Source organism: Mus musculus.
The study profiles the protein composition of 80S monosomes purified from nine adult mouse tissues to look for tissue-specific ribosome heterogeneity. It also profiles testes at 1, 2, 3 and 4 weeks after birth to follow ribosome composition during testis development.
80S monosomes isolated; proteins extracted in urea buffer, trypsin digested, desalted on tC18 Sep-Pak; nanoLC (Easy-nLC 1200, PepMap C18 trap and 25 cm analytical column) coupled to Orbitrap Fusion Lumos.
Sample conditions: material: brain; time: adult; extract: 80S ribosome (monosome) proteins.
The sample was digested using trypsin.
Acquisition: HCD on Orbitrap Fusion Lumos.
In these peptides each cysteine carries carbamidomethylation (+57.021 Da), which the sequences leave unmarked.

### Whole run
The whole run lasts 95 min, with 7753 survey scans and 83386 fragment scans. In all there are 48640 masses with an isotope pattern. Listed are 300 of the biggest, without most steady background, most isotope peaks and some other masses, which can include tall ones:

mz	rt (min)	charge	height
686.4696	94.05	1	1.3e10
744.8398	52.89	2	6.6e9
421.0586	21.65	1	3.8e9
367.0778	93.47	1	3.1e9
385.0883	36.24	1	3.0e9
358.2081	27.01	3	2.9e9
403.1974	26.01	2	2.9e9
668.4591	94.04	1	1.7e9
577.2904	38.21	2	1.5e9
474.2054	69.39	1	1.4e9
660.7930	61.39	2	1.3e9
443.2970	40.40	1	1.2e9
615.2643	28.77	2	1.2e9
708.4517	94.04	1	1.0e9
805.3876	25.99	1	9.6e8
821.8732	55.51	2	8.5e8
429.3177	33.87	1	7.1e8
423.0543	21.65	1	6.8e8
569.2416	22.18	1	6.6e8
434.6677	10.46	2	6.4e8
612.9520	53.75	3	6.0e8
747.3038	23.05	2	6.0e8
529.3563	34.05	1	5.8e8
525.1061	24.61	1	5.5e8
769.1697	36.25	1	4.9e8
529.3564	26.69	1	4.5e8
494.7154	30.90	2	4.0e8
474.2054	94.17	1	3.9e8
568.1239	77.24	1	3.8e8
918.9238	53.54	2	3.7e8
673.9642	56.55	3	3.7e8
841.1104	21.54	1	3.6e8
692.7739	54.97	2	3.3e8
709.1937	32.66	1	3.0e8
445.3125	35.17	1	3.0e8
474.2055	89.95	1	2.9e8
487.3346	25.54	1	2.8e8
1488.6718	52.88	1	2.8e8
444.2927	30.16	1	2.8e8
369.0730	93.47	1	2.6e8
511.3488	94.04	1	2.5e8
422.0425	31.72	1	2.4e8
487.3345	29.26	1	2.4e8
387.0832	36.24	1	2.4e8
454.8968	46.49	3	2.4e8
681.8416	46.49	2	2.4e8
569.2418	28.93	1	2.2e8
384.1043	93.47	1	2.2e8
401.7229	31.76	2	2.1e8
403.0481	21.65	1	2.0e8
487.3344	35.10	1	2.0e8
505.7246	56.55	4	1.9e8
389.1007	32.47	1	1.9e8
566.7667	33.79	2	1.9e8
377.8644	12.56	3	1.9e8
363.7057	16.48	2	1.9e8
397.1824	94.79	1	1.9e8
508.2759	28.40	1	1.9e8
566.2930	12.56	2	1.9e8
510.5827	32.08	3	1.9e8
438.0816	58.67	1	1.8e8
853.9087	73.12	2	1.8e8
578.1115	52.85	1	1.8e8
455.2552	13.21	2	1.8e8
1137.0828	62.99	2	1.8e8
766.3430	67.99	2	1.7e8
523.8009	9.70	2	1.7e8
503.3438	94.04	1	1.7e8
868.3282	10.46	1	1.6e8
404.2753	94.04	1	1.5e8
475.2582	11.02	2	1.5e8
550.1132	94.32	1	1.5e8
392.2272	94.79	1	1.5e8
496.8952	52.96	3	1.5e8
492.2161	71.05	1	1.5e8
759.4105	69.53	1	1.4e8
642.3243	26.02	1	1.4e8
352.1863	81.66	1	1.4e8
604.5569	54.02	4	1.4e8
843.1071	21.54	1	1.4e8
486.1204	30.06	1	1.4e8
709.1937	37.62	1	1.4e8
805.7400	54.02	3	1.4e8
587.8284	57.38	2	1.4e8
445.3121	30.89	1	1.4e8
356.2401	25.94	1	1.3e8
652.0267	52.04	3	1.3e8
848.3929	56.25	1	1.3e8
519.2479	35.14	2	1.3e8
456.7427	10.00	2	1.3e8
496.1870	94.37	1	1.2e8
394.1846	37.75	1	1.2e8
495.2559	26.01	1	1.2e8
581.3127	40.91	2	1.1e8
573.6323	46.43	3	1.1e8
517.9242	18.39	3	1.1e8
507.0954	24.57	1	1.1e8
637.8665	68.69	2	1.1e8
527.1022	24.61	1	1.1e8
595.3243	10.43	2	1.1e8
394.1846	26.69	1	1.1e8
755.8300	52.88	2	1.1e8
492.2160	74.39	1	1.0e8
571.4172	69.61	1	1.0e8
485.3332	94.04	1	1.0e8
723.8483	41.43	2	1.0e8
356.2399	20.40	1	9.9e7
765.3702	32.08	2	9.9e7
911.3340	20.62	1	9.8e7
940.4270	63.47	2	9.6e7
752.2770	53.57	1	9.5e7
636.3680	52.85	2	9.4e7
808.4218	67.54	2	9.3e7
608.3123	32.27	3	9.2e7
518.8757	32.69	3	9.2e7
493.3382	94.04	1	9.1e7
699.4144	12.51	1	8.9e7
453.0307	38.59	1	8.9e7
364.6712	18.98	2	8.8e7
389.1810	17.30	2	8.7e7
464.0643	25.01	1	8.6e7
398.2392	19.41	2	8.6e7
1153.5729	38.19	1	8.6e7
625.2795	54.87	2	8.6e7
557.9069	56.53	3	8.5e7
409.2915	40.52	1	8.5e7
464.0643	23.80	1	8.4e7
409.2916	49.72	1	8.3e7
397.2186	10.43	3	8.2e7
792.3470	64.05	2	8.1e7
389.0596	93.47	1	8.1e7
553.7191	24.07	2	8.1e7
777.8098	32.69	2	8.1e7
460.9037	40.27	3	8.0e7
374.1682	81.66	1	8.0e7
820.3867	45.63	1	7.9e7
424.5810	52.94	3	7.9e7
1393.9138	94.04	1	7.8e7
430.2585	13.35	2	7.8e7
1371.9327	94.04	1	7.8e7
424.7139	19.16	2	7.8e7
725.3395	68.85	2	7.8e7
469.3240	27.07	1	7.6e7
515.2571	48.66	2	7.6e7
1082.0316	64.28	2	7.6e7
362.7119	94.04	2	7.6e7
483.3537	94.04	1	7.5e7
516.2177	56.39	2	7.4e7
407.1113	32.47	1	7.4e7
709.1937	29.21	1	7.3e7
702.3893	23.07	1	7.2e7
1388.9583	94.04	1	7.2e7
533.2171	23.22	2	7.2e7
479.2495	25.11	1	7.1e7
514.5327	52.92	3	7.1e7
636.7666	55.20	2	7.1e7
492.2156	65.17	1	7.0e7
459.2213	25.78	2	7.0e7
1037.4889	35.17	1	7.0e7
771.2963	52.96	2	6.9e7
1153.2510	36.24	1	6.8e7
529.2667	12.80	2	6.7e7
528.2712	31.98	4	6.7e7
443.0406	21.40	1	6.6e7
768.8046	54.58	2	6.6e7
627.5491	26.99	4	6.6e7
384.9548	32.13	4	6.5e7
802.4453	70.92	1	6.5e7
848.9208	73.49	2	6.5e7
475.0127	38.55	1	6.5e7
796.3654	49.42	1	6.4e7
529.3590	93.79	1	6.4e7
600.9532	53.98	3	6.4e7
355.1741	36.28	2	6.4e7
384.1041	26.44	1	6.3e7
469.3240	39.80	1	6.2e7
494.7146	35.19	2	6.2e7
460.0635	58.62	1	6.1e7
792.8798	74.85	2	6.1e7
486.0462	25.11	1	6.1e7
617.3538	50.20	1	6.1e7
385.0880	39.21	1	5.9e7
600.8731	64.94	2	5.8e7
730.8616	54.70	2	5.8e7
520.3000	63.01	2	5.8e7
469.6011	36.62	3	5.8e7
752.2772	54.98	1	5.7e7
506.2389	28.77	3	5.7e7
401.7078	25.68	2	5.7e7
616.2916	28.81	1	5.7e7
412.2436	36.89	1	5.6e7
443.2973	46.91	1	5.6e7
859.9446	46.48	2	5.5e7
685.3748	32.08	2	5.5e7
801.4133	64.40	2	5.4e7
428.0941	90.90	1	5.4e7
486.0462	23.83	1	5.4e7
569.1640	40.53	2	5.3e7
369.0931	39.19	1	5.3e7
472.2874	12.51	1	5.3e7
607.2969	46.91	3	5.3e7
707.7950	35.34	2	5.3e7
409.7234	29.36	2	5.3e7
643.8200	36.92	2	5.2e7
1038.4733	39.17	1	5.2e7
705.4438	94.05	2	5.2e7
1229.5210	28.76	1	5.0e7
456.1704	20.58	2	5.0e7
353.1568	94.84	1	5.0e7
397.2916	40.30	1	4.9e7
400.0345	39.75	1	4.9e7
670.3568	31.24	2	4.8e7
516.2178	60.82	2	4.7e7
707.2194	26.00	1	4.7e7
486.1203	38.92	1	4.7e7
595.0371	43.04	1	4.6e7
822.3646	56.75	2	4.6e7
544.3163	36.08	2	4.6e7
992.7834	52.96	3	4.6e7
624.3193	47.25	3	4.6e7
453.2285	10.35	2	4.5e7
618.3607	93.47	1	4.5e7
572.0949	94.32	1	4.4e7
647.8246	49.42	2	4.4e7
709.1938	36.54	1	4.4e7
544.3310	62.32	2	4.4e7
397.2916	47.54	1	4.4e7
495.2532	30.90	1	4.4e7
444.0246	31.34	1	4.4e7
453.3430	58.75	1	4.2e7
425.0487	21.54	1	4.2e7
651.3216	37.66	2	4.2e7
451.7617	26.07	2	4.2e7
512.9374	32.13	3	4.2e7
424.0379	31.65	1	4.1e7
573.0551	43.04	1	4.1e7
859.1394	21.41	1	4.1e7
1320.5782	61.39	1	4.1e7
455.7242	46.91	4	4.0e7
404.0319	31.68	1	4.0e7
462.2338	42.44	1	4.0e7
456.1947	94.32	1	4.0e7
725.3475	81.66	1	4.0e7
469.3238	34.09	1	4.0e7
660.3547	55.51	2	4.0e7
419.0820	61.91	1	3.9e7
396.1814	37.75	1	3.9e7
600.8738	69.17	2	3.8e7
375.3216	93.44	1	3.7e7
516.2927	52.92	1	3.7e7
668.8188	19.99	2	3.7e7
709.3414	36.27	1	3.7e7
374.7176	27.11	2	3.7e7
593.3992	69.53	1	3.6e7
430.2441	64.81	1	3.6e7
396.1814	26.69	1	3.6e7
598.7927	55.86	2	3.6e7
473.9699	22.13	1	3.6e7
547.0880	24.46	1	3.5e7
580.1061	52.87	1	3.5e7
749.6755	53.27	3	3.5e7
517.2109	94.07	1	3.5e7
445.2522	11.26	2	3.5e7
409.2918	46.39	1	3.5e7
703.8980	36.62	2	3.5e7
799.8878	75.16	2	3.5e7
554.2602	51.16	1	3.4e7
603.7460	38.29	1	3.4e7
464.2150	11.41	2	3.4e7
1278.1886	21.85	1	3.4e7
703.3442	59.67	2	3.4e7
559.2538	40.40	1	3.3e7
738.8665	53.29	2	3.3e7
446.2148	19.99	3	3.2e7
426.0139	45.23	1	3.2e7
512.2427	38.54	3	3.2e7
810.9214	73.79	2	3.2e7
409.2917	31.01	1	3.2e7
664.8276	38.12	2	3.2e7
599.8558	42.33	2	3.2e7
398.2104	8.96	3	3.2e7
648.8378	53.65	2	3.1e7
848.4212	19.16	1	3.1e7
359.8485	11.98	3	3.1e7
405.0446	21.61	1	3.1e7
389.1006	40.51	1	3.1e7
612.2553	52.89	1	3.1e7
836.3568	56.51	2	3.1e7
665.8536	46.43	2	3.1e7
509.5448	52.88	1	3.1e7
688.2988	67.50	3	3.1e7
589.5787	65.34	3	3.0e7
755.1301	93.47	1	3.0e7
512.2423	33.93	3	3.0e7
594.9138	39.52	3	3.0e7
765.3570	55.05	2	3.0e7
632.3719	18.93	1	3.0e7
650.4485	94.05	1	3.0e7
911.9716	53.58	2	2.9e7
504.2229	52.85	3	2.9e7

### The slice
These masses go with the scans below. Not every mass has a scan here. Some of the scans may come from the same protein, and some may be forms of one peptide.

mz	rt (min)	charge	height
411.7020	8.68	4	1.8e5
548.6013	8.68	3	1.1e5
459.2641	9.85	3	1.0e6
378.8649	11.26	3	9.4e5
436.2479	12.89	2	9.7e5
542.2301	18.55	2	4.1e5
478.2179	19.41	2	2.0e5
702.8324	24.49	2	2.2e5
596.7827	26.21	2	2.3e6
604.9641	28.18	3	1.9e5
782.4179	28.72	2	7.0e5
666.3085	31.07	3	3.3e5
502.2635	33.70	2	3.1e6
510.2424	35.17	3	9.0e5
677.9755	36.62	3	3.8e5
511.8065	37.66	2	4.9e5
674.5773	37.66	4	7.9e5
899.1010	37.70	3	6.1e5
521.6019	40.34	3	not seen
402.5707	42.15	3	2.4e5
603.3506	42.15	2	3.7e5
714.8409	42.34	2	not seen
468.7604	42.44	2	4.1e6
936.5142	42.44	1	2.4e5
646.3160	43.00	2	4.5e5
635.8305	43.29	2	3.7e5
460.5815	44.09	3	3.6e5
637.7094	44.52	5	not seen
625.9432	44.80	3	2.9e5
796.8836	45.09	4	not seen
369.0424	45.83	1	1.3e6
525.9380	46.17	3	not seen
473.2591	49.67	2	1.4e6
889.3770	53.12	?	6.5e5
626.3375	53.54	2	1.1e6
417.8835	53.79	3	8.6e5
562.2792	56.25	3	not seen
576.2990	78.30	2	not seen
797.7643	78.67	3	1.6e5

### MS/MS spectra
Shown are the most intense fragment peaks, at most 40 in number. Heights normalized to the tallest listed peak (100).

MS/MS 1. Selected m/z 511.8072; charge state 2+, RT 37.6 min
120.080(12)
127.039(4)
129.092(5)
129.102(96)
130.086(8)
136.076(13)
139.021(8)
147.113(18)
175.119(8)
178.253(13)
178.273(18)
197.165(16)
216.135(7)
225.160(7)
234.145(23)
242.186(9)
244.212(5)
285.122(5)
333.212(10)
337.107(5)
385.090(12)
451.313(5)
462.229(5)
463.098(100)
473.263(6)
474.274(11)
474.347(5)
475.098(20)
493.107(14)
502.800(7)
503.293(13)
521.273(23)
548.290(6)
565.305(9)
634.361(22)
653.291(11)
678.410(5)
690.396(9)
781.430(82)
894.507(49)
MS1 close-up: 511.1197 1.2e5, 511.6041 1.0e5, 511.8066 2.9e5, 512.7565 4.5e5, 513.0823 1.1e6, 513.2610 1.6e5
Annotated peaks:
  120.080 imm F
  129.102 y1-H2O
  130.086 y1-NH3
  147.113 y1
  216.135 y2-H2O
  225.160 b2-NH3
  234.145 y2
  242.186 b2
  333.212 y3
  502.800 precursor-H2O++
  503.293 precursor-NH3++
  521.273 y5
  634.361 y6
  690.396 b6
  781.430 y7
  894.507 y8
Peptide call: KLFIGMVSK - 99%

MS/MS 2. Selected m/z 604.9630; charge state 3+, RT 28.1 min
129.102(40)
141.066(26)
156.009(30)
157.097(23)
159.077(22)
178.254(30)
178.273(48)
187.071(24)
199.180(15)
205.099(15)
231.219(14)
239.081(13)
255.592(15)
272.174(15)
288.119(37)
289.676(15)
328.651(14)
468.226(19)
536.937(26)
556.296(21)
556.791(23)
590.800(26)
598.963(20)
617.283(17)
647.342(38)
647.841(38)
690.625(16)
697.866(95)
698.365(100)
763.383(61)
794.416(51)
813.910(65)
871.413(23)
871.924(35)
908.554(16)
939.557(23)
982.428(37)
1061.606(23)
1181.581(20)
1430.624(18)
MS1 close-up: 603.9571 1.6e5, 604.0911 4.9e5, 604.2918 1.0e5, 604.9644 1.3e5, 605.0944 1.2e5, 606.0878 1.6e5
Annotated peaks:
  159.077 a2
  187.071 b2
  288.119 b3
  289.676 y4++
  590.800 y9++
  598.963 precursor-H2O+++
  647.342 y10++
  647.841 y10++ iso1
  697.866 y11++
  698.365 y11++ iso1
  763.383 y12++
  794.416 y6
  813.910 y13++
Peptide call: ADTMTLEEKSEFKQR - 99%

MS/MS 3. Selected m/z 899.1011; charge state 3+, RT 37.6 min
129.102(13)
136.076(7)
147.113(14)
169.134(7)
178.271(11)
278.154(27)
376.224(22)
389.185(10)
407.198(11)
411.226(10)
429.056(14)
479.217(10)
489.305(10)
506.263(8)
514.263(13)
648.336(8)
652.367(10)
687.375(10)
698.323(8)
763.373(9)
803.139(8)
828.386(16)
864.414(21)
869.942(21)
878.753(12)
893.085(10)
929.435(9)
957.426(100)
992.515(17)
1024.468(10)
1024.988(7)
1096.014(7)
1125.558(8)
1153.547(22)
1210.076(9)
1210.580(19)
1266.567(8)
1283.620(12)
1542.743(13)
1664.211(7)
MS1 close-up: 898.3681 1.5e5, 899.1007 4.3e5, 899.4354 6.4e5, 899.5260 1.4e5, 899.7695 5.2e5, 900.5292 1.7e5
Annotated peaks:
  129.102 y1-H2O
  136.076 imm Y
  147.113 y1
  278.154 y2
  389.185 y3-H2O
  407.198 y3
  479.217 b8++
  506.263 y4
  514.263 b4
  648.336 y6
  698.323 b13-NH3++
  763.373 y7
  828.386 b7
  864.414 y8
  869.942 y16++
  893.085 precursor-H2O+++
  929.435 a8
  957.426 b8
  992.515 y9
  1024.468 b18++
  1125.558 a10
  1153.547 b10
  1210.580 b11
  1266.567 b23-NH3++
  1283.620 y11
  1542.743 y14
Peptide call: LREDENAEPVGTTYQKTDAAVEMK - 99%

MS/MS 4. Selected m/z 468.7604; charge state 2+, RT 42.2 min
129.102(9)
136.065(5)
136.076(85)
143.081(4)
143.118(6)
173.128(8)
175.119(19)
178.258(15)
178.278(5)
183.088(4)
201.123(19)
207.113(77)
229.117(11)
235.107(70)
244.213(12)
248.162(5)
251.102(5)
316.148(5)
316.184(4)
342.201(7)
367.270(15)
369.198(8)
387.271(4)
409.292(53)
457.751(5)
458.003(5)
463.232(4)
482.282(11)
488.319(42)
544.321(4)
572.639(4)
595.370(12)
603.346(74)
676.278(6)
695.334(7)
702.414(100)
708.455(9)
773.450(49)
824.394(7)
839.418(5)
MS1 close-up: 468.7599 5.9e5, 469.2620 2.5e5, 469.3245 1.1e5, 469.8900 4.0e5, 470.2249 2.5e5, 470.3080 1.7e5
Annotated peaks:
  136.076 imm Y
  173.128 int TV-CO
  175.119 y1
  201.123 int TV
  207.113 a2
  235.107 b2
  316.148 int VDT
  387.271 y3
  488.319 y4
  603.346 y5
  702.414 y6
  773.450 y7
Peptide call: YAVDTVLR - 99%

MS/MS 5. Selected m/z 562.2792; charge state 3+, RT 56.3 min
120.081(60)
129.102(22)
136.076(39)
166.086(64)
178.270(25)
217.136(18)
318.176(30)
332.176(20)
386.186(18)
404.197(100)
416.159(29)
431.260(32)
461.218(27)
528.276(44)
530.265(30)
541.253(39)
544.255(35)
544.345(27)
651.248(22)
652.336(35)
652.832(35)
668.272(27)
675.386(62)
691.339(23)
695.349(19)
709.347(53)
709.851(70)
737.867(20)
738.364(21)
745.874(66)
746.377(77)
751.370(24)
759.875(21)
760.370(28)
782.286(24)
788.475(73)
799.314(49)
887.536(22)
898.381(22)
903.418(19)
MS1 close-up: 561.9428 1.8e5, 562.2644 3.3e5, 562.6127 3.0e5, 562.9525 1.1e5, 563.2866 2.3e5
Annotated peaks:
  129.102 y1-H2O
  318.176 y3
  431.260 y4
  544.345 y5
  651.248 b6
  675.386 y6
  709.851 y13-H2O++
  788.475 y7
  887.536 y8
Peptide call: [Gln->pyro-Glu]-QHSNSNM[Oxidation]VIMLIGNK - 90%

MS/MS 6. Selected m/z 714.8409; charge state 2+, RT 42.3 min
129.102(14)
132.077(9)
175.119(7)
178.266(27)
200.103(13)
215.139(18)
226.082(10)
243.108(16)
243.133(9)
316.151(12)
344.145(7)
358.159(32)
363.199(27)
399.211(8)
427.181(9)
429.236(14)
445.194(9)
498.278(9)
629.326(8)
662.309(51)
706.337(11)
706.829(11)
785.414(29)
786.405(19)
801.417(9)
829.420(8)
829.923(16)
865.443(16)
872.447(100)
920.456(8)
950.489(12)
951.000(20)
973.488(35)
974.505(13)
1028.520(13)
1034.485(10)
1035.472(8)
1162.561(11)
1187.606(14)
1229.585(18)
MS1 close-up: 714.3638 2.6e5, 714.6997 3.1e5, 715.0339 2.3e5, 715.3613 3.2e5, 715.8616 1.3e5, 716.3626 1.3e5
Annotated peaks:
  175.119 y1
  200.103 b2
  399.211 y3
  498.278 y4
  629.326 y5
  706.337 precursor-NH3++
  785.414 y7
  1028.520 y9
  1229.585 y11
Peptide call: AQSNGWGVMVSHR - 99%

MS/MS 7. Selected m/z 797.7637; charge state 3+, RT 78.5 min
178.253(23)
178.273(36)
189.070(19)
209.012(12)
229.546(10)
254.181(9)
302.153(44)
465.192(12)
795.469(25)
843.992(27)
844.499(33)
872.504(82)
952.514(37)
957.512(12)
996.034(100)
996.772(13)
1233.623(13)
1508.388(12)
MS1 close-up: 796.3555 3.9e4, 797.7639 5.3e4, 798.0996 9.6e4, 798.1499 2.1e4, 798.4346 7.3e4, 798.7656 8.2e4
Annotated peaks:
  189.070 b2
  302.153 b3
  795.469 y14++
  843.992 y15++
  844.499 y15++ iso1
  872.504 y16++
  952.514 y17++
  996.034 y18++
Peptide call: MGLVSCGPPPQLPLAQIFGRPR - 90%

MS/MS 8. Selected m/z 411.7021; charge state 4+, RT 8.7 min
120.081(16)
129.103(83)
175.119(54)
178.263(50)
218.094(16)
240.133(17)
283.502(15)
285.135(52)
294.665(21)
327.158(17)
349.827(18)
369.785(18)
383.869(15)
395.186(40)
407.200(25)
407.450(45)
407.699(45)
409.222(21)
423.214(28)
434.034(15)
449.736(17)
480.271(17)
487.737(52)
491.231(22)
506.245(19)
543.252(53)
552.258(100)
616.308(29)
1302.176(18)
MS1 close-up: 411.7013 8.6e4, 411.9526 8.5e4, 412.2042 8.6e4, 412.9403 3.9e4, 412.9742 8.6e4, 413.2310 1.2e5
Annotated peaks:
  120.081 imm F
  175.119 y1
  285.135 b2
  294.665 y4++
  327.158 b5-NH3++
  395.186 b3-H2O
  407.200 precursor-H2O++++
  407.450 precursor-NH3++++
  407.699 precursor-NH3++++ iso1
  423.214 y6++
  487.737 y7++
  543.252 y8-H2O++
  552.258 y8++
  616.308 y9++
Peptide call: HFQKEEQERQER - 99%

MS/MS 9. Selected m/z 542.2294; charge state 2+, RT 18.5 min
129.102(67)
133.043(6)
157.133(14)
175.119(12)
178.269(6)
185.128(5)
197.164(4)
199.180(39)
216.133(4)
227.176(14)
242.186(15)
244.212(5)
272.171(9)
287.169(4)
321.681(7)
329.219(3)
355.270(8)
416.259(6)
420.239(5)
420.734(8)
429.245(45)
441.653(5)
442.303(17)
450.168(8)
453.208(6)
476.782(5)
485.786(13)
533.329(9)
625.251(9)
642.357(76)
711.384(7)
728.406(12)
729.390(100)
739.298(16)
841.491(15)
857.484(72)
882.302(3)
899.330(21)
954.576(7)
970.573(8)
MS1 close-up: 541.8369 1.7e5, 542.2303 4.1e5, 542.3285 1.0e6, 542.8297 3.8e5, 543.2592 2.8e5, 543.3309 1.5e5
Annotated peaks:
  133.043 imm C(cam)
  157.133 a2
  175.119 y1
  185.128 b2
  441.653 y7-NH3++
  450.168 y7++
  453.208 y3
  625.251 y5
  739.298 y6
  882.302 y7-NH3
  899.330 y7
Peptide call: ALCNGDYDR - 90%

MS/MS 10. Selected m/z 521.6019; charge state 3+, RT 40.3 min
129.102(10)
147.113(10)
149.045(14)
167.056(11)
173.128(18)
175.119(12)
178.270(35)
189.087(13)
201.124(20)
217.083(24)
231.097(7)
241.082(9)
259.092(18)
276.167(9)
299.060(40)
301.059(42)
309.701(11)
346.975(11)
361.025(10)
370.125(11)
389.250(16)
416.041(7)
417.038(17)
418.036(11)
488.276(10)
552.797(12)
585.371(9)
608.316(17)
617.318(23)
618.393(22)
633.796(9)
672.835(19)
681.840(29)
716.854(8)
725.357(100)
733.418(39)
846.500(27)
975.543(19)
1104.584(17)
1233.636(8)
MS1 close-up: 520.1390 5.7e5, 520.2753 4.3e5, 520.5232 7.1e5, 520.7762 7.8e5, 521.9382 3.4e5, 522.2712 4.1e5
Annotated peaks:
  173.128 a2
  175.119 y1
  189.087 int SE-CO
  201.124 b2
  217.083 int SE
  231.097 int EE-CO
  241.082 int EE-H2O
  259.092 int EE
  276.167 y2
  309.701 y5++
  389.250 y3
  488.276 y8++
  552.797 y9++
  608.316 y10-H2O++
  617.318 y10++
  618.393 y5
  672.835 y11-H2O++
  681.840 y11++
  725.357 y12++
  733.418 y6
  846.500 y7
  975.543 y8
  1104.584 y9
  1233.636 y10
Peptide call: ISEEEELDTKLTR - 99%

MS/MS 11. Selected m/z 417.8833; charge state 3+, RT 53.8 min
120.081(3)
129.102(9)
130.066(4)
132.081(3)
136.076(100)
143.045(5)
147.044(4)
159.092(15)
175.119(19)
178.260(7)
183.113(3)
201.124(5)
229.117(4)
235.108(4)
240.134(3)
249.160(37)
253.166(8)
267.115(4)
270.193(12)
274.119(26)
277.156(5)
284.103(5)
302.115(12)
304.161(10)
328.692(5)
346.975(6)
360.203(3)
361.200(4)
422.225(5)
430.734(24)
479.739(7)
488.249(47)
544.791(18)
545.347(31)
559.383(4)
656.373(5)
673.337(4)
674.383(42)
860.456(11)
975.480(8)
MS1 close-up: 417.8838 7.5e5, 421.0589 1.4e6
Annotated peaks:
  136.076 imm Y
  159.092 imm W
  175.119 y1
  201.124 int ID-CO
  229.117 int ID
  249.160 a2
  274.119 int DW-CO
  277.156 b2
  302.115 int DW
  304.161 y2
  328.692 y5-H2O++
  422.225 y6-NH3++
  430.734 y6++
  479.739 y7-NH3++
  488.249 y7++
  544.791 y8++
  545.347 y4
  656.373 y5-H2O
  674.383 y5
  860.456 y6
  975.480 y7
Peptide call: YIDWEKLER - 99%

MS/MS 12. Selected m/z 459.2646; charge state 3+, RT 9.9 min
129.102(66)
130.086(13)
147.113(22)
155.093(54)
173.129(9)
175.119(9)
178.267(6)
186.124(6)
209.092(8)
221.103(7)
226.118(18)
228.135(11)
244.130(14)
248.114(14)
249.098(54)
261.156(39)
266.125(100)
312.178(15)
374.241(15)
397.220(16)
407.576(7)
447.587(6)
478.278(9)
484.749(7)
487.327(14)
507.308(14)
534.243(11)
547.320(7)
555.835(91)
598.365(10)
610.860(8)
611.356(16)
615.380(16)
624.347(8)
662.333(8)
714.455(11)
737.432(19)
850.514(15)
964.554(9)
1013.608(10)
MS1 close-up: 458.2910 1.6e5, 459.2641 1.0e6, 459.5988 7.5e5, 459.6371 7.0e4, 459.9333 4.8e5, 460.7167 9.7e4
Annotated peaks:
  129.102 y1-H2O
  130.086 y1-NH3
  147.113 y1
  186.124 int GK
  226.118 int QP
  228.135 int VQ
  244.130 y2-NH3
  248.114 b2-H2O
  249.098 b2-NH3
  261.156 y2
  266.125 b2
  374.241 y3
  397.220 int PGGGK
  487.327 y4
  507.308 y10++
  534.243 b6
  547.320 y11-NH3++
  555.835 y11++
  598.365 y5-NH3
  611.356 y12-NH3++
  615.380 y5
  662.333 b7
  714.455 y6
  1013.608 y10
Peptide call: HQPGGGKVQIINK - 99%

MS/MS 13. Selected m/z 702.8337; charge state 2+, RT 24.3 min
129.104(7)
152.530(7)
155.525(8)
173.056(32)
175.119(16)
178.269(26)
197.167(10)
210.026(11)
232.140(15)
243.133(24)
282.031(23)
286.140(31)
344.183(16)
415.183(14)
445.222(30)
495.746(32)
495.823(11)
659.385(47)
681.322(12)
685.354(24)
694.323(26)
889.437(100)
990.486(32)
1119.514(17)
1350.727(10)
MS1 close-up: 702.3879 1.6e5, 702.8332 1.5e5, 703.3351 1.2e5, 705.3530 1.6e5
Annotated peaks:
  173.056 b1
  175.119 y1
  232.140 y2
  243.133 int LE
  286.140 b2
  344.183 int LET
  415.183 b3
  445.222 y8++
  495.746 y9++
  694.323 precursor-NH3++
  889.437 y8
  990.486 y9
Peptide call: [Carbamyl]-ELETPSEEKSGR - 90%

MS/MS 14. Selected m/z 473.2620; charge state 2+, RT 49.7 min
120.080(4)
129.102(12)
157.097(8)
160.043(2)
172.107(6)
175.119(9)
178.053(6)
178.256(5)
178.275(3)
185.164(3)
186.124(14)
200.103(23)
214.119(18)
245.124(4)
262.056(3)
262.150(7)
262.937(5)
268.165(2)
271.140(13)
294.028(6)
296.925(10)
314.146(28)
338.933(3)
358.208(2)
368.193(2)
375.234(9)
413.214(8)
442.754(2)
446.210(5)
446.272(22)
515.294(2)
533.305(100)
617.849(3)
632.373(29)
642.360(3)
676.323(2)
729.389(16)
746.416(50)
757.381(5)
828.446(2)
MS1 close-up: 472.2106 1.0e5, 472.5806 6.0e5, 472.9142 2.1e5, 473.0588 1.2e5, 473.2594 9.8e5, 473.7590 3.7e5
Annotated peaks:
  172.107 a2
  175.119 y1
  186.124 int VN-CO
  200.103 b2
  214.119 int VN
  245.124 y2-NH3
  262.150 y2
  314.146 b3
  358.208 y3-NH3
  375.234 y3
  413.214 b4
  446.272 y4
  515.294 y5-H2O
  533.305 y5
  632.373 y6
  729.389 y7-NH3
  746.416 y7
Peptide call: [Carbamyl]-GVNVSALSR - 85%

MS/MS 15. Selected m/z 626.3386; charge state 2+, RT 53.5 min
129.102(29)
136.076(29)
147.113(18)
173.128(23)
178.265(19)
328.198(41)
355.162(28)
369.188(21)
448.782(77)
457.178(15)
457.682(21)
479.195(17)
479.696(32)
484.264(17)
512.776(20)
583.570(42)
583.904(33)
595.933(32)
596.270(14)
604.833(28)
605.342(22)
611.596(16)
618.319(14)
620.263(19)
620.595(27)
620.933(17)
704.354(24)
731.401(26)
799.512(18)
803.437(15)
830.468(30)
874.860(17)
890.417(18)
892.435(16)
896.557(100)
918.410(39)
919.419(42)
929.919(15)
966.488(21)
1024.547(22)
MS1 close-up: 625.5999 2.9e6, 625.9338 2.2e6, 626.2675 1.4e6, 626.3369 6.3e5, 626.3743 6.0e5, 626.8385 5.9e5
Annotated peaks:
  129.102 y1-H2O
  147.113 y1
  484.264 y9++
  512.776 y10++
  618.319 y6
  731.401 y7
  830.468 y8
  892.435 b8
  1024.547 y10
Peptide call: [Carbamyl]-AIGHVIEEGGVK - 70%

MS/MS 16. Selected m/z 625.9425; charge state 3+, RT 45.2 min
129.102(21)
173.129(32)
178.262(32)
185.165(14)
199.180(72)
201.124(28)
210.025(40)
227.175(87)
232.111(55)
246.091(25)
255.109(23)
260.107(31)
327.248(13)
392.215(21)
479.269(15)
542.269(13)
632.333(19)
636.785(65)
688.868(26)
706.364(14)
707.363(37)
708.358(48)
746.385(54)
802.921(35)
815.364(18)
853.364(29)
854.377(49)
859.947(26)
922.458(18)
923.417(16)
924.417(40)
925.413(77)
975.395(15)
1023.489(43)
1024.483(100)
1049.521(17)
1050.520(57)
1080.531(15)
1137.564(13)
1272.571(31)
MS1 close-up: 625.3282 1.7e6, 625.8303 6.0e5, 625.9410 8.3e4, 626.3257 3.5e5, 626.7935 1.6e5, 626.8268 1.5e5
Annotated peaks:
  232.111 a2
  260.107 b2
  542.269 y4
  636.785 y11++
  815.364 y7
  975.395 y8
  1272.571 y11
Peptide call: CVMNVPSLCGTDHTER - 90%

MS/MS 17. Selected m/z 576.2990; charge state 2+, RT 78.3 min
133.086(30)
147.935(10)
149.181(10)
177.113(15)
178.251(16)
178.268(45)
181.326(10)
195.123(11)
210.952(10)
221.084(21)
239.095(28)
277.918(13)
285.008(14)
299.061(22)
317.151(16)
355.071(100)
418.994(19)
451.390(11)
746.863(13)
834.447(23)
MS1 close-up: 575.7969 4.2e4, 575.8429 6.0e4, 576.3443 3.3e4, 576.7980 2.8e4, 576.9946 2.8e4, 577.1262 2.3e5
Annotated peaks: nothing assigned
Peptide call: none found

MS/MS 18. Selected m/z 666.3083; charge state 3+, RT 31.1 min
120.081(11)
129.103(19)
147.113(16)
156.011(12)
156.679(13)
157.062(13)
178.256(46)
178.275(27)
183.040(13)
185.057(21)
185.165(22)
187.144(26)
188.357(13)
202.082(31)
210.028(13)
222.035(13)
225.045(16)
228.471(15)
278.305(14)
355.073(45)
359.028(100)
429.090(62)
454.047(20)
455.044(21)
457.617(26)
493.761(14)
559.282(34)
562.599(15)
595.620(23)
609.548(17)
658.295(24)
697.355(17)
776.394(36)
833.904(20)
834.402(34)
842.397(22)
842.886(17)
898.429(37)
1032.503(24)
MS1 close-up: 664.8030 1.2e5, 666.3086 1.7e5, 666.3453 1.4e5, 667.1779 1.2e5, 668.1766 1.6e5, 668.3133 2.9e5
Annotated peaks:
  120.081 imm F
  129.103 y1-H2O
  147.113 y1
  185.057 b2-NH3
  202.082 b2
  697.355 y11++
  776.394 y13++
  833.904 y14++
  834.402 y14++ iso1
  898.429 y15++
  1032.503 y8
Peptide call: SNEDGTFTICHKTEVMK - 90%

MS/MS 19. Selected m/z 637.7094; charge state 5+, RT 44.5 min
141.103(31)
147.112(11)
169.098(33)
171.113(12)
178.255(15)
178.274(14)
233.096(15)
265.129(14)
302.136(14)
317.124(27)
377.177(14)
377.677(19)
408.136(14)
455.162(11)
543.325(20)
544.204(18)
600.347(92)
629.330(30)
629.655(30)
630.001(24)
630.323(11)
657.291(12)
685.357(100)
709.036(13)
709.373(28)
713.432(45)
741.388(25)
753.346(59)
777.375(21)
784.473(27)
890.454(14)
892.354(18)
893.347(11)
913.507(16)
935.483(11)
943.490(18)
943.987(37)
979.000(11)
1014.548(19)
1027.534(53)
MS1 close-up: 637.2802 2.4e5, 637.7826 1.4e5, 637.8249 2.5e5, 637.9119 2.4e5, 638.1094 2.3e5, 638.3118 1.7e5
Annotated peaks:
  147.112 y1
  171.113 b2
  629.330 y15+++
  685.357 y17+++
  709.036 y18+++
  709.373 y18+++ iso1
  741.388 y19+++
  892.354 b10
  943.490 y15++
  943.987 y15++ iso1
  979.000 y16++
  1027.534 y17++
Peptide call: VASASGGSCDAPAPAPFNHRPGRPYCPFIK - 90%
Likely co-fragmented peptide: EMTEALGPGTIR/2 at m/z 637.82, with y5 543.325, y6 600.347, y7 713.432, y8 784.473, y9 913.507

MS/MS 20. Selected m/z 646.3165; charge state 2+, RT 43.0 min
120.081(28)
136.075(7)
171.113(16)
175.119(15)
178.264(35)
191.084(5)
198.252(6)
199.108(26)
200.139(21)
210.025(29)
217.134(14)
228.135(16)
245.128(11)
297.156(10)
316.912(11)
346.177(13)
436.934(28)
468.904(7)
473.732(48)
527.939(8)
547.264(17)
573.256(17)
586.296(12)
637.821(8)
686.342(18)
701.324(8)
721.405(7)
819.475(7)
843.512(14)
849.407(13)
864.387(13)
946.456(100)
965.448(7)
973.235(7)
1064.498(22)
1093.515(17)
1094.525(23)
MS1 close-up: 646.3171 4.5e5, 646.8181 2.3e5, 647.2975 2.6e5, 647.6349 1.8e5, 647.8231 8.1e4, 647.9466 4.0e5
Annotated peaks:
  120.081 imm F
  136.075 imm Y
  171.113 a2
  175.119 y1
  199.108 b2
  217.134 int PF-CO
  245.128 int PF
  346.177 b3
  473.732 y7++
  547.264 y8++
  573.256 y4
  686.342 y5
  849.407 y6
  946.456 y7
  1093.515 y8
  1094.525 y8 iso1
Peptide call: TPFPYITCHR - 99%

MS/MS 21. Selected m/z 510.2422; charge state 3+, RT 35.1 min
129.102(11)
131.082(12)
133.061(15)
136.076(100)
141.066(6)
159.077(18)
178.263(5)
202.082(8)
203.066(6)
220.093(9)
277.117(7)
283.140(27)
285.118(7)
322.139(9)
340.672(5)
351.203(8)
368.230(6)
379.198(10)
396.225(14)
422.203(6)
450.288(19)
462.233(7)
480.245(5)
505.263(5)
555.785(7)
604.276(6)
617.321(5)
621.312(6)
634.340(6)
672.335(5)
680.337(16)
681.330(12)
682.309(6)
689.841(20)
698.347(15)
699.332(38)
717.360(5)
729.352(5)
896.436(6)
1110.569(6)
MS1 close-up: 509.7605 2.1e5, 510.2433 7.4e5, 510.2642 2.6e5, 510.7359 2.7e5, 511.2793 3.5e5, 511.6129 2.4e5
Compared with scan 2, the neutral mass is about 284.16 Da lighter. Moved by the same mass, divided by the ion's charge: scan 2's y10++ to 505.263 (y8++ here), y11++ to 555.785 (y9++ here), y12++ to 621.312 (y10++ here).
Annotated peaks:
  129.102 y1-H2O
  159.077 a2
  505.263 y8++
  555.785 y9++
  621.312 y10++
  729.352 y12++
  896.436 y7
  1110.569 y9
Peptide call: ADTMTLEEKSEFK - 90%

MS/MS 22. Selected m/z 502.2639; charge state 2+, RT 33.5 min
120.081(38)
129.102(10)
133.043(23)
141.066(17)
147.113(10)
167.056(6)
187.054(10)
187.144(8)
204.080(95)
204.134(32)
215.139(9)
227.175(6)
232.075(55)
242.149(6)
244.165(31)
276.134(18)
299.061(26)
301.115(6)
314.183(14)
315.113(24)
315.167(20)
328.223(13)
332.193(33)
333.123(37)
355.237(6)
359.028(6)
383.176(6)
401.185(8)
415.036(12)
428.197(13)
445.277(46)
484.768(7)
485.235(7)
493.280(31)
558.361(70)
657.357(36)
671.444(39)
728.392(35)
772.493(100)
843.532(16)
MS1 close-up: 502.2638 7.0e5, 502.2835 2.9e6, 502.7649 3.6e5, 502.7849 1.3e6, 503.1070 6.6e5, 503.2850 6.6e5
Annotated peaks:
  120.081 imm F
  129.102 y1-H2O
  147.113 y1
  244.165 y2
  276.134 b3
  657.357 y6
  728.392 y7
Peptide call: AGFAGDQIPK - 90%
Likely co-fragmented peptide: CATILLQGK/2 at m/z 502.28, with y2 204.134, b2 232.075, y3 332.193, b3 333.123, y4 445.277, y5 558.361, y6 671.444, y7 772.493, y8 843.532

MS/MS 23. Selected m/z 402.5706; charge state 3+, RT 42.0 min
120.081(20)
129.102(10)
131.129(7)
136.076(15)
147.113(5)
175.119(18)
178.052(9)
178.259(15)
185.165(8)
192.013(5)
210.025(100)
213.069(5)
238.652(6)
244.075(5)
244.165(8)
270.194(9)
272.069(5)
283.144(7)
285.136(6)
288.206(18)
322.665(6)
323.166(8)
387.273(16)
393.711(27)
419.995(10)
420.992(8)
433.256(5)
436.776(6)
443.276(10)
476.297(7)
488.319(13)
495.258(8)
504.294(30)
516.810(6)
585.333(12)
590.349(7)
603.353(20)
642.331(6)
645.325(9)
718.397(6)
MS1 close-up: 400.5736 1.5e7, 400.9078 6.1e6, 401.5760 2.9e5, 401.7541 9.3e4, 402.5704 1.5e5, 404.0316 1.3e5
Against scan 4, this peptide measures about 269.18 Da heavier. The peaks in common include scan 4's y1, y3 and y4. Moved by the same mass: scan 4's b2 to 504.294 (b4 here).
Annotated peaks:
  136.076 imm Y
  175.119 y1
  270.194 b2
  288.206 y2
  387.273 y3
  433.256 b3
  476.297 a4
  488.319 y4
  504.294 b4
  585.333 y5-H2O
  603.353 b5
  718.397 b6
Peptide call: LRYAVDTVLR - 99%

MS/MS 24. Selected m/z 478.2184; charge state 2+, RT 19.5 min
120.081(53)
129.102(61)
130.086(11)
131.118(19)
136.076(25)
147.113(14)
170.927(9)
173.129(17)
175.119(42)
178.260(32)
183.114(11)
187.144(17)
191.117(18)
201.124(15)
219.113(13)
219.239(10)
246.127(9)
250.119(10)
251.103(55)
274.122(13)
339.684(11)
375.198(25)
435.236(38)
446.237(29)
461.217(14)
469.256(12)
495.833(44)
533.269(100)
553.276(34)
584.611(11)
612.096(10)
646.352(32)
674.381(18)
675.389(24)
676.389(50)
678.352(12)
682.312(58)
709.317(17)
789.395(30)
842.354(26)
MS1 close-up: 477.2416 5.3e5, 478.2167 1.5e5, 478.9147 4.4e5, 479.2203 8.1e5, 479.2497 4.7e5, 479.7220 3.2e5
Annotated peaks:
  120.081 imm F
  175.119 y1
  246.127 a2
  274.122 b2
  553.276 y5
  682.312 y6
  842.354 y7
Peptide call: LCEGSSFR - 75%
Likely co-fragmented peptide: FAAKGEGQLSAAER/3 at m/z 478.92, with b2 219.113, y3 375.198, y4 446.237, y5 533.269, y6 646.352, b8 789.395

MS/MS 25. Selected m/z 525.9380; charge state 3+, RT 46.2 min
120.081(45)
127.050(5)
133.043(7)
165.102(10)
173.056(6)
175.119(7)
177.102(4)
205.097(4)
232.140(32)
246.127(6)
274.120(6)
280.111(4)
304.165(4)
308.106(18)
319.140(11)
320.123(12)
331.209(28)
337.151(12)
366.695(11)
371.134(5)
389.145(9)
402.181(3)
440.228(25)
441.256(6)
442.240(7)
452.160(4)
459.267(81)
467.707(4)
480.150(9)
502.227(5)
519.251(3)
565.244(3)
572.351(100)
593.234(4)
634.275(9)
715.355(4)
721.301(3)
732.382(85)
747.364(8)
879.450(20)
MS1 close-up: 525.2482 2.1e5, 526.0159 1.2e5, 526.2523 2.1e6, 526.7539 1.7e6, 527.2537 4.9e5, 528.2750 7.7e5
Annotated peaks:
  120.081 imm F
  133.043 imm C(cam)
  173.056 int GD
  175.119 y1
  232.140 y2
  246.127 int CI-CO
  274.120 int CI
  280.111 int FC-CO
  308.106 int FC
  320.123 int GDF
  331.209 y3
  366.695 y6++
  402.181 int CIQ
  440.228 y7++
  441.256 y4-H2O
  442.240 y4-NH3
  459.267 y4
  572.351 y5
  715.355 y6-NH3
  732.382 y6
  879.450 y7
Peptide call: PGTIRGDFCIQVGR - 99%

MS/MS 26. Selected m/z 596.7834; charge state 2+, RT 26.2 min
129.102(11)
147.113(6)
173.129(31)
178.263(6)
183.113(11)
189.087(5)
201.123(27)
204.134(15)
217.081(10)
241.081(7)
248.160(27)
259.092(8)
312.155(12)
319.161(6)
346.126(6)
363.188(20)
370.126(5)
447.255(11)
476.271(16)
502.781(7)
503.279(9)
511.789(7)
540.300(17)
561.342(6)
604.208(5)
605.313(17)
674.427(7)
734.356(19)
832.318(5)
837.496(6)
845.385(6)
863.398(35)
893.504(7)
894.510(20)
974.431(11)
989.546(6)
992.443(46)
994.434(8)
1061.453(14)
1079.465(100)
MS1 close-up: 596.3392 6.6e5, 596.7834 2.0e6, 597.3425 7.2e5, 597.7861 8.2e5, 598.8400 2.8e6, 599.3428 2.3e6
Compared with scan 10, this peptide measures about 370.23 Da lighter. The peaks in common include scan 10's b2. Shifted by that mass: that scan's y5 to 248.160 (y2 here), y6 to 363.188 (y3 here), y7 to 476.271 (y4 here), y8 to 605.313 (y5 here), y9 to 734.356 (y6 here).
Annotated peaks:
  129.102 y1-H2O
  147.113 y1
  173.129 a2
  183.113 b2-H2O
  189.087 int SE-CO
  201.123 b2
  217.081 int SE
  241.081 int EE-H2O
  248.160 y2
  259.092 int EE
  312.155 b3-H2O
  346.126 int SEE
  363.188 y3
  476.271 y4
  605.313 y5
  734.356 y6
  845.385 y7-H2O
  863.398 y7
  974.431 y8-H2O
  992.443 y8
  1061.453 y9-H2O
  1079.465 y9
Peptide call: ISEEEELDTK - 99%

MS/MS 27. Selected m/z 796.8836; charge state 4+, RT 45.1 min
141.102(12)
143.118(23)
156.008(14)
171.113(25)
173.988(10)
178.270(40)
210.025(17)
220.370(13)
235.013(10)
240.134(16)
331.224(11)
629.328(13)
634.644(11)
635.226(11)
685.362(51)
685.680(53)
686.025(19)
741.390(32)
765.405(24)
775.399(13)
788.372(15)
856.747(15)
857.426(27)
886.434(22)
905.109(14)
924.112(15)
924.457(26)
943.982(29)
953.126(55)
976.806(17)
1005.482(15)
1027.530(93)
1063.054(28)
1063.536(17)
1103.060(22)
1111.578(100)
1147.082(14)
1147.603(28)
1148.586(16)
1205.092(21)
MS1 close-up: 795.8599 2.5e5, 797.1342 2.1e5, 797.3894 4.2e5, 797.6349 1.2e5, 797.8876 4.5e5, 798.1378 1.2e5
The same neutral mass as scan 19, at another charge. Shared peaks include that scan's b2, y15+++, y17++, y17+++ and y19+++.
Annotated peaks:
  143.118 a2
  171.113 b2
  240.134 b3-H2O
  629.328 y15+++
  685.362 y17+++
  741.390 y19+++
  856.747 y22+++
  886.434 y14-NH3++
  924.457 y7
  1005.482 y28+++
  1027.530 y17++
  1063.054 y18++
  1063.536 y8-NH3
  1103.060 y19-NH3++
  1111.578 y19++
  1147.082 y20++
Peptide call: VASASGGSCDAPAPAPFNHRPGRPYCPFIK - 90%

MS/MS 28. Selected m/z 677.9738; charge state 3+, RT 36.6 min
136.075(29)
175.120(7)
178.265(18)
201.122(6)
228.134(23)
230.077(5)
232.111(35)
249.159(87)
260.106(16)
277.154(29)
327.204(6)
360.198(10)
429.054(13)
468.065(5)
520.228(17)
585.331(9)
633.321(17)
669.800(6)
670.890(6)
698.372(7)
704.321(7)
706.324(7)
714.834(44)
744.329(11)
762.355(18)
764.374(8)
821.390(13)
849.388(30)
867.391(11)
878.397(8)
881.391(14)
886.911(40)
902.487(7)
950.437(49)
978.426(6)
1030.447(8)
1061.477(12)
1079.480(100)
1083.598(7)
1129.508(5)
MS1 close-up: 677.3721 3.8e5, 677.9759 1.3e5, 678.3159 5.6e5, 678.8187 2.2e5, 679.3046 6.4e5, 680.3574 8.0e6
Compared with scan 16, the neutral mass is about 156.09 Da heavier. Recurring here: that scan's b2. Moved by the same mass, divided by the ion's charge: that scan's y4 to 698.372 (y5 here), y11++ to 714.834 (y12++ here).
Annotated peaks:
  175.120 y1
  232.111 a2
  260.106 b2
  698.372 y5
  706.324 y12-NH3++
  714.834 y12++
  764.374 y13++
  821.390 y14++
  878.397 y15-NH3++
  886.911 y15++
  1061.477 b9
Peptide call: CVMNVPSLCGTDHTERR - 90%
Likely co-fragmented peptide: YIETSELCGGAR/2 at m/z 678.32, with b2 277.154, y4 360.198, y5 520.228, y7 762.355, y8 849.388, y9 950.437, y10 1079.480

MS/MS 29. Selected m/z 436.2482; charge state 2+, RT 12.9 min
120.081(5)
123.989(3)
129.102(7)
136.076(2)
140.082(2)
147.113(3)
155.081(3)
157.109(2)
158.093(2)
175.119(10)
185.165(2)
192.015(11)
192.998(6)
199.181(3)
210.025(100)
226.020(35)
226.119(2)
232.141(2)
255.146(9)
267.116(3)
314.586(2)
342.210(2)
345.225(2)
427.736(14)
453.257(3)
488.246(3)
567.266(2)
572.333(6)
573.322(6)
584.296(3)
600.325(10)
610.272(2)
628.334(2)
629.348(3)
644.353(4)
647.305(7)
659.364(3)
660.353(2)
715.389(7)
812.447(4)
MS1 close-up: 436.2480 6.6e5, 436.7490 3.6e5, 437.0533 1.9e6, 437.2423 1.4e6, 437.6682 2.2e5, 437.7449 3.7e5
Annotated peaks:
  120.081 imm F
  157.109 y1-H2O
  158.093 y1-NH3
  175.119 y1
  226.119 int APG
  255.146 y2-NH3
  427.736 precursor-NH3++
  453.257 b5
  572.333 a6
  600.325 b6
  644.353 y6
  715.389 y7
Peptide call: RAAPGFPR - 99%

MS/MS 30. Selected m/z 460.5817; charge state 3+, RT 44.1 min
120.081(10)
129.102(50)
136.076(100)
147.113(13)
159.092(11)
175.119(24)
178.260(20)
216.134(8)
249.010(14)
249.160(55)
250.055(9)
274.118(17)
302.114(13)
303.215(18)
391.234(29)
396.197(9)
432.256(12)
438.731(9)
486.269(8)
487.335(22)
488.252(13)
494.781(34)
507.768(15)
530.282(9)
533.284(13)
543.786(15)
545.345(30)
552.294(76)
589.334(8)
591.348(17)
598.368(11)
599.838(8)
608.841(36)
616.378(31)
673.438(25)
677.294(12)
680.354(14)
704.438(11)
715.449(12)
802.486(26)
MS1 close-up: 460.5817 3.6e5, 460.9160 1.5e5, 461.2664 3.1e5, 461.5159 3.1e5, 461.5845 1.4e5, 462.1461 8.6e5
Compared with scan 11, this peptide measures about 128.10 Da heavier. Moved by the same mass, divided by the ion's charge: scan 11's y1 to 303.215 (y2 here), y2 to 432.256 (y3 here), y4 to 673.438 (y5 here), y5 to 802.486 (y6 here), y6++ to 494.781 (y7++ here).
Annotated peaks:
  129.102 y1-H2O
  136.076 imm Y
  147.113 y1
  159.092 imm W
  249.160 a2
  274.118 int DW-CO
  302.114 int DW
  303.215 y2
  432.256 y3
  486.269 y7-NH3++
  494.781 y7++
  543.786 y8-NH3++
  545.345 y4
  552.294 y8++
  599.838 y9-H2O++
  608.841 y9++
  673.438 y5
  802.486 y6
Peptide call: YIDWEKLERK - 99%

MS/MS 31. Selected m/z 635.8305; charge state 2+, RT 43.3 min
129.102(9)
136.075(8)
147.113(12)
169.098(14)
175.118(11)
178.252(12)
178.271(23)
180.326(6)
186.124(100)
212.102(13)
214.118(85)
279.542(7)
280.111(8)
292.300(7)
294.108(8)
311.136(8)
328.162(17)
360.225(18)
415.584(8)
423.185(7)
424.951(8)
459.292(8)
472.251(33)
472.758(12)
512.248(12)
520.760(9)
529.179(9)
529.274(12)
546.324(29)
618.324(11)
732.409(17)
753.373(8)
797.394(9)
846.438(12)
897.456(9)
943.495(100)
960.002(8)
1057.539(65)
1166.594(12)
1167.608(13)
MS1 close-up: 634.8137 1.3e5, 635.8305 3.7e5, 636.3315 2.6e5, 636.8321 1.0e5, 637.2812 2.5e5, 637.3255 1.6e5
Annotated peaks:
  129.102 y1-H2O
  147.113 y1
  186.124 a2
  212.102 int NP
  214.118 b2
  311.136 b3-NH3
  328.162 b3
  360.225 y3
  459.292 y4
  472.251 y8++
  520.760 y9-NH3++
  529.274 y9++
  546.324 y5
  732.409 y6
  846.438 y7
  943.495 y8
  1057.539 y9
Peptide call: NVNPNWSVNVK - 99%

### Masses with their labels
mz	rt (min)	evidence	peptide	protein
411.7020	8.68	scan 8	HFQKEEQERQER	Map7d1
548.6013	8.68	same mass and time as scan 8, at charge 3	HFQKEEQERQER	Map7d1
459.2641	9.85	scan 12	HQPGGGKVQIINK	Mapt
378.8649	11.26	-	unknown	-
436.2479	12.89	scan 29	RAAPGFPR	Bcan
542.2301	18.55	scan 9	ALCNGDYDR	Cpne5 (or a close relative)
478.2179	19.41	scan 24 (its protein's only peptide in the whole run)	LCEGSSFR (uncertain)	Elmo2, if the peptide is right (rests on one peptide)
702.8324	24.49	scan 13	[Carbamyl]-ELETPSEEKSGR	Bcan
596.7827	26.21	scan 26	ISEEEELDTK	Pea15
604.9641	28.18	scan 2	ADTMTLEEKSEFKQR	Septin3
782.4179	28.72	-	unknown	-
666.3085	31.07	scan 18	SNEDGTFTICHKTEVMK	Cpne5
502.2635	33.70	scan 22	AGFAGDQIPK	Actr1a (or a close relative)
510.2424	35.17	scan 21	ADTMTLEEKSEFK	Septin3
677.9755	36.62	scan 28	CVMNVPSLCGTDHTERR	Prkcb
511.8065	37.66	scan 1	KLFIGMVSK	Celf2
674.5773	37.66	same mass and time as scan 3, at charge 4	LREDENAEPVGTTYQKTDAAVEMK	Dbn1
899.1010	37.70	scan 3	LREDENAEPVGTTYQKTDAAVEMK	Dbn1
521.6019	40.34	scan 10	ISEEEELDTKLTR	Pea15
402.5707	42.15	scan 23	LRYAVDTVLR	Bcan
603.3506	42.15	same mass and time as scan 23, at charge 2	LRYAVDTVLR	Bcan
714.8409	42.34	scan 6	AQSNGWGVMVSHR	Eno1 (or a close relative)
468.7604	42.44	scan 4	YAVDTVLR	Bcan
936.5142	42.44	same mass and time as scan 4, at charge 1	YAVDTVLR	Bcan
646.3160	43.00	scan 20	TPFPYITCHR	Dbn1
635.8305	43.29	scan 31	NVNPNWSVNVK	Dclk1 (or a close relative)
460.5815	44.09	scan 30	YIDWEKLERK	Prkcb
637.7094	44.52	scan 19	VASASGGSCDAPAPAPFNHRPGRPYCPFIK	Dbn1
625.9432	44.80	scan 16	CVMNVPSLCGTDHTER	Prkcb
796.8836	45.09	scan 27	VASASGGSCDAPAPAPFNHRPGRPYCPFIK	Dbn1
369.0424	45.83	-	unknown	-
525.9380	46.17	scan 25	PGTIRGDFCIQVGR	Nme1 (or a close relative)
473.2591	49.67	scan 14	[Carbamyl]-GVNVSALSR	Atp6v1a
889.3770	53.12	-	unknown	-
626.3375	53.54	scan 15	[Carbamyl]-AIGHVIEEGGVK (uncertain)	Septin3, if the peptide is right
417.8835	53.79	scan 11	YIDWEKLER	Prkcb
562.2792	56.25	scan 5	[Gln->pyro-Glu]-QHSNSNM[Oxidation]VIMLIGNK	Rab2a
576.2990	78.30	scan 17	unknown	-
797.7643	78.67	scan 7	MGLVSCGPPPQLPLAQIFGRPR	Bcan

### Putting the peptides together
- Scans 2 and 21: 2 peptides of Neuronal-specific septin-3 (Septin3, Q9Z1S5). These scans cover residues 209-223 of its 350 residues. Scan 15 may belong here too.
- Scans 3, 19, 20 and 27: 3 peptides of Drebrin (Dbn1, Q9QXS6). These scans cover residues 150-173, 300-329 and 348-357 of its 706 residues.
- Scans 4, 7, 13, 23 and 29: 5 peptides of Brevican core protein (Bcan, Q61361). These scans cover residues 68-75, 582-593 and 786-817 of its 883 residues.
- Scans 9 and 18: 2 peptides of Copine-5 (Cpne5, Q8JZW4). These scans cover residues 206-222 and 238-246 of its 593 residues. 1 of the peptides could also come from a close relative.
- Scans 10 and 26: 2 peptides of Astrocytic phosphoprotein PEA-15 (Pea15, Q62048). These scans cover residues 89-101 of its 130 residues.
- Scans 11, 16, 28 and 30: 4 peptides of Protein kinase C beta type (Prkcb, P68404). These scans cover residues 143-159 and 602-611 of its 671 residues.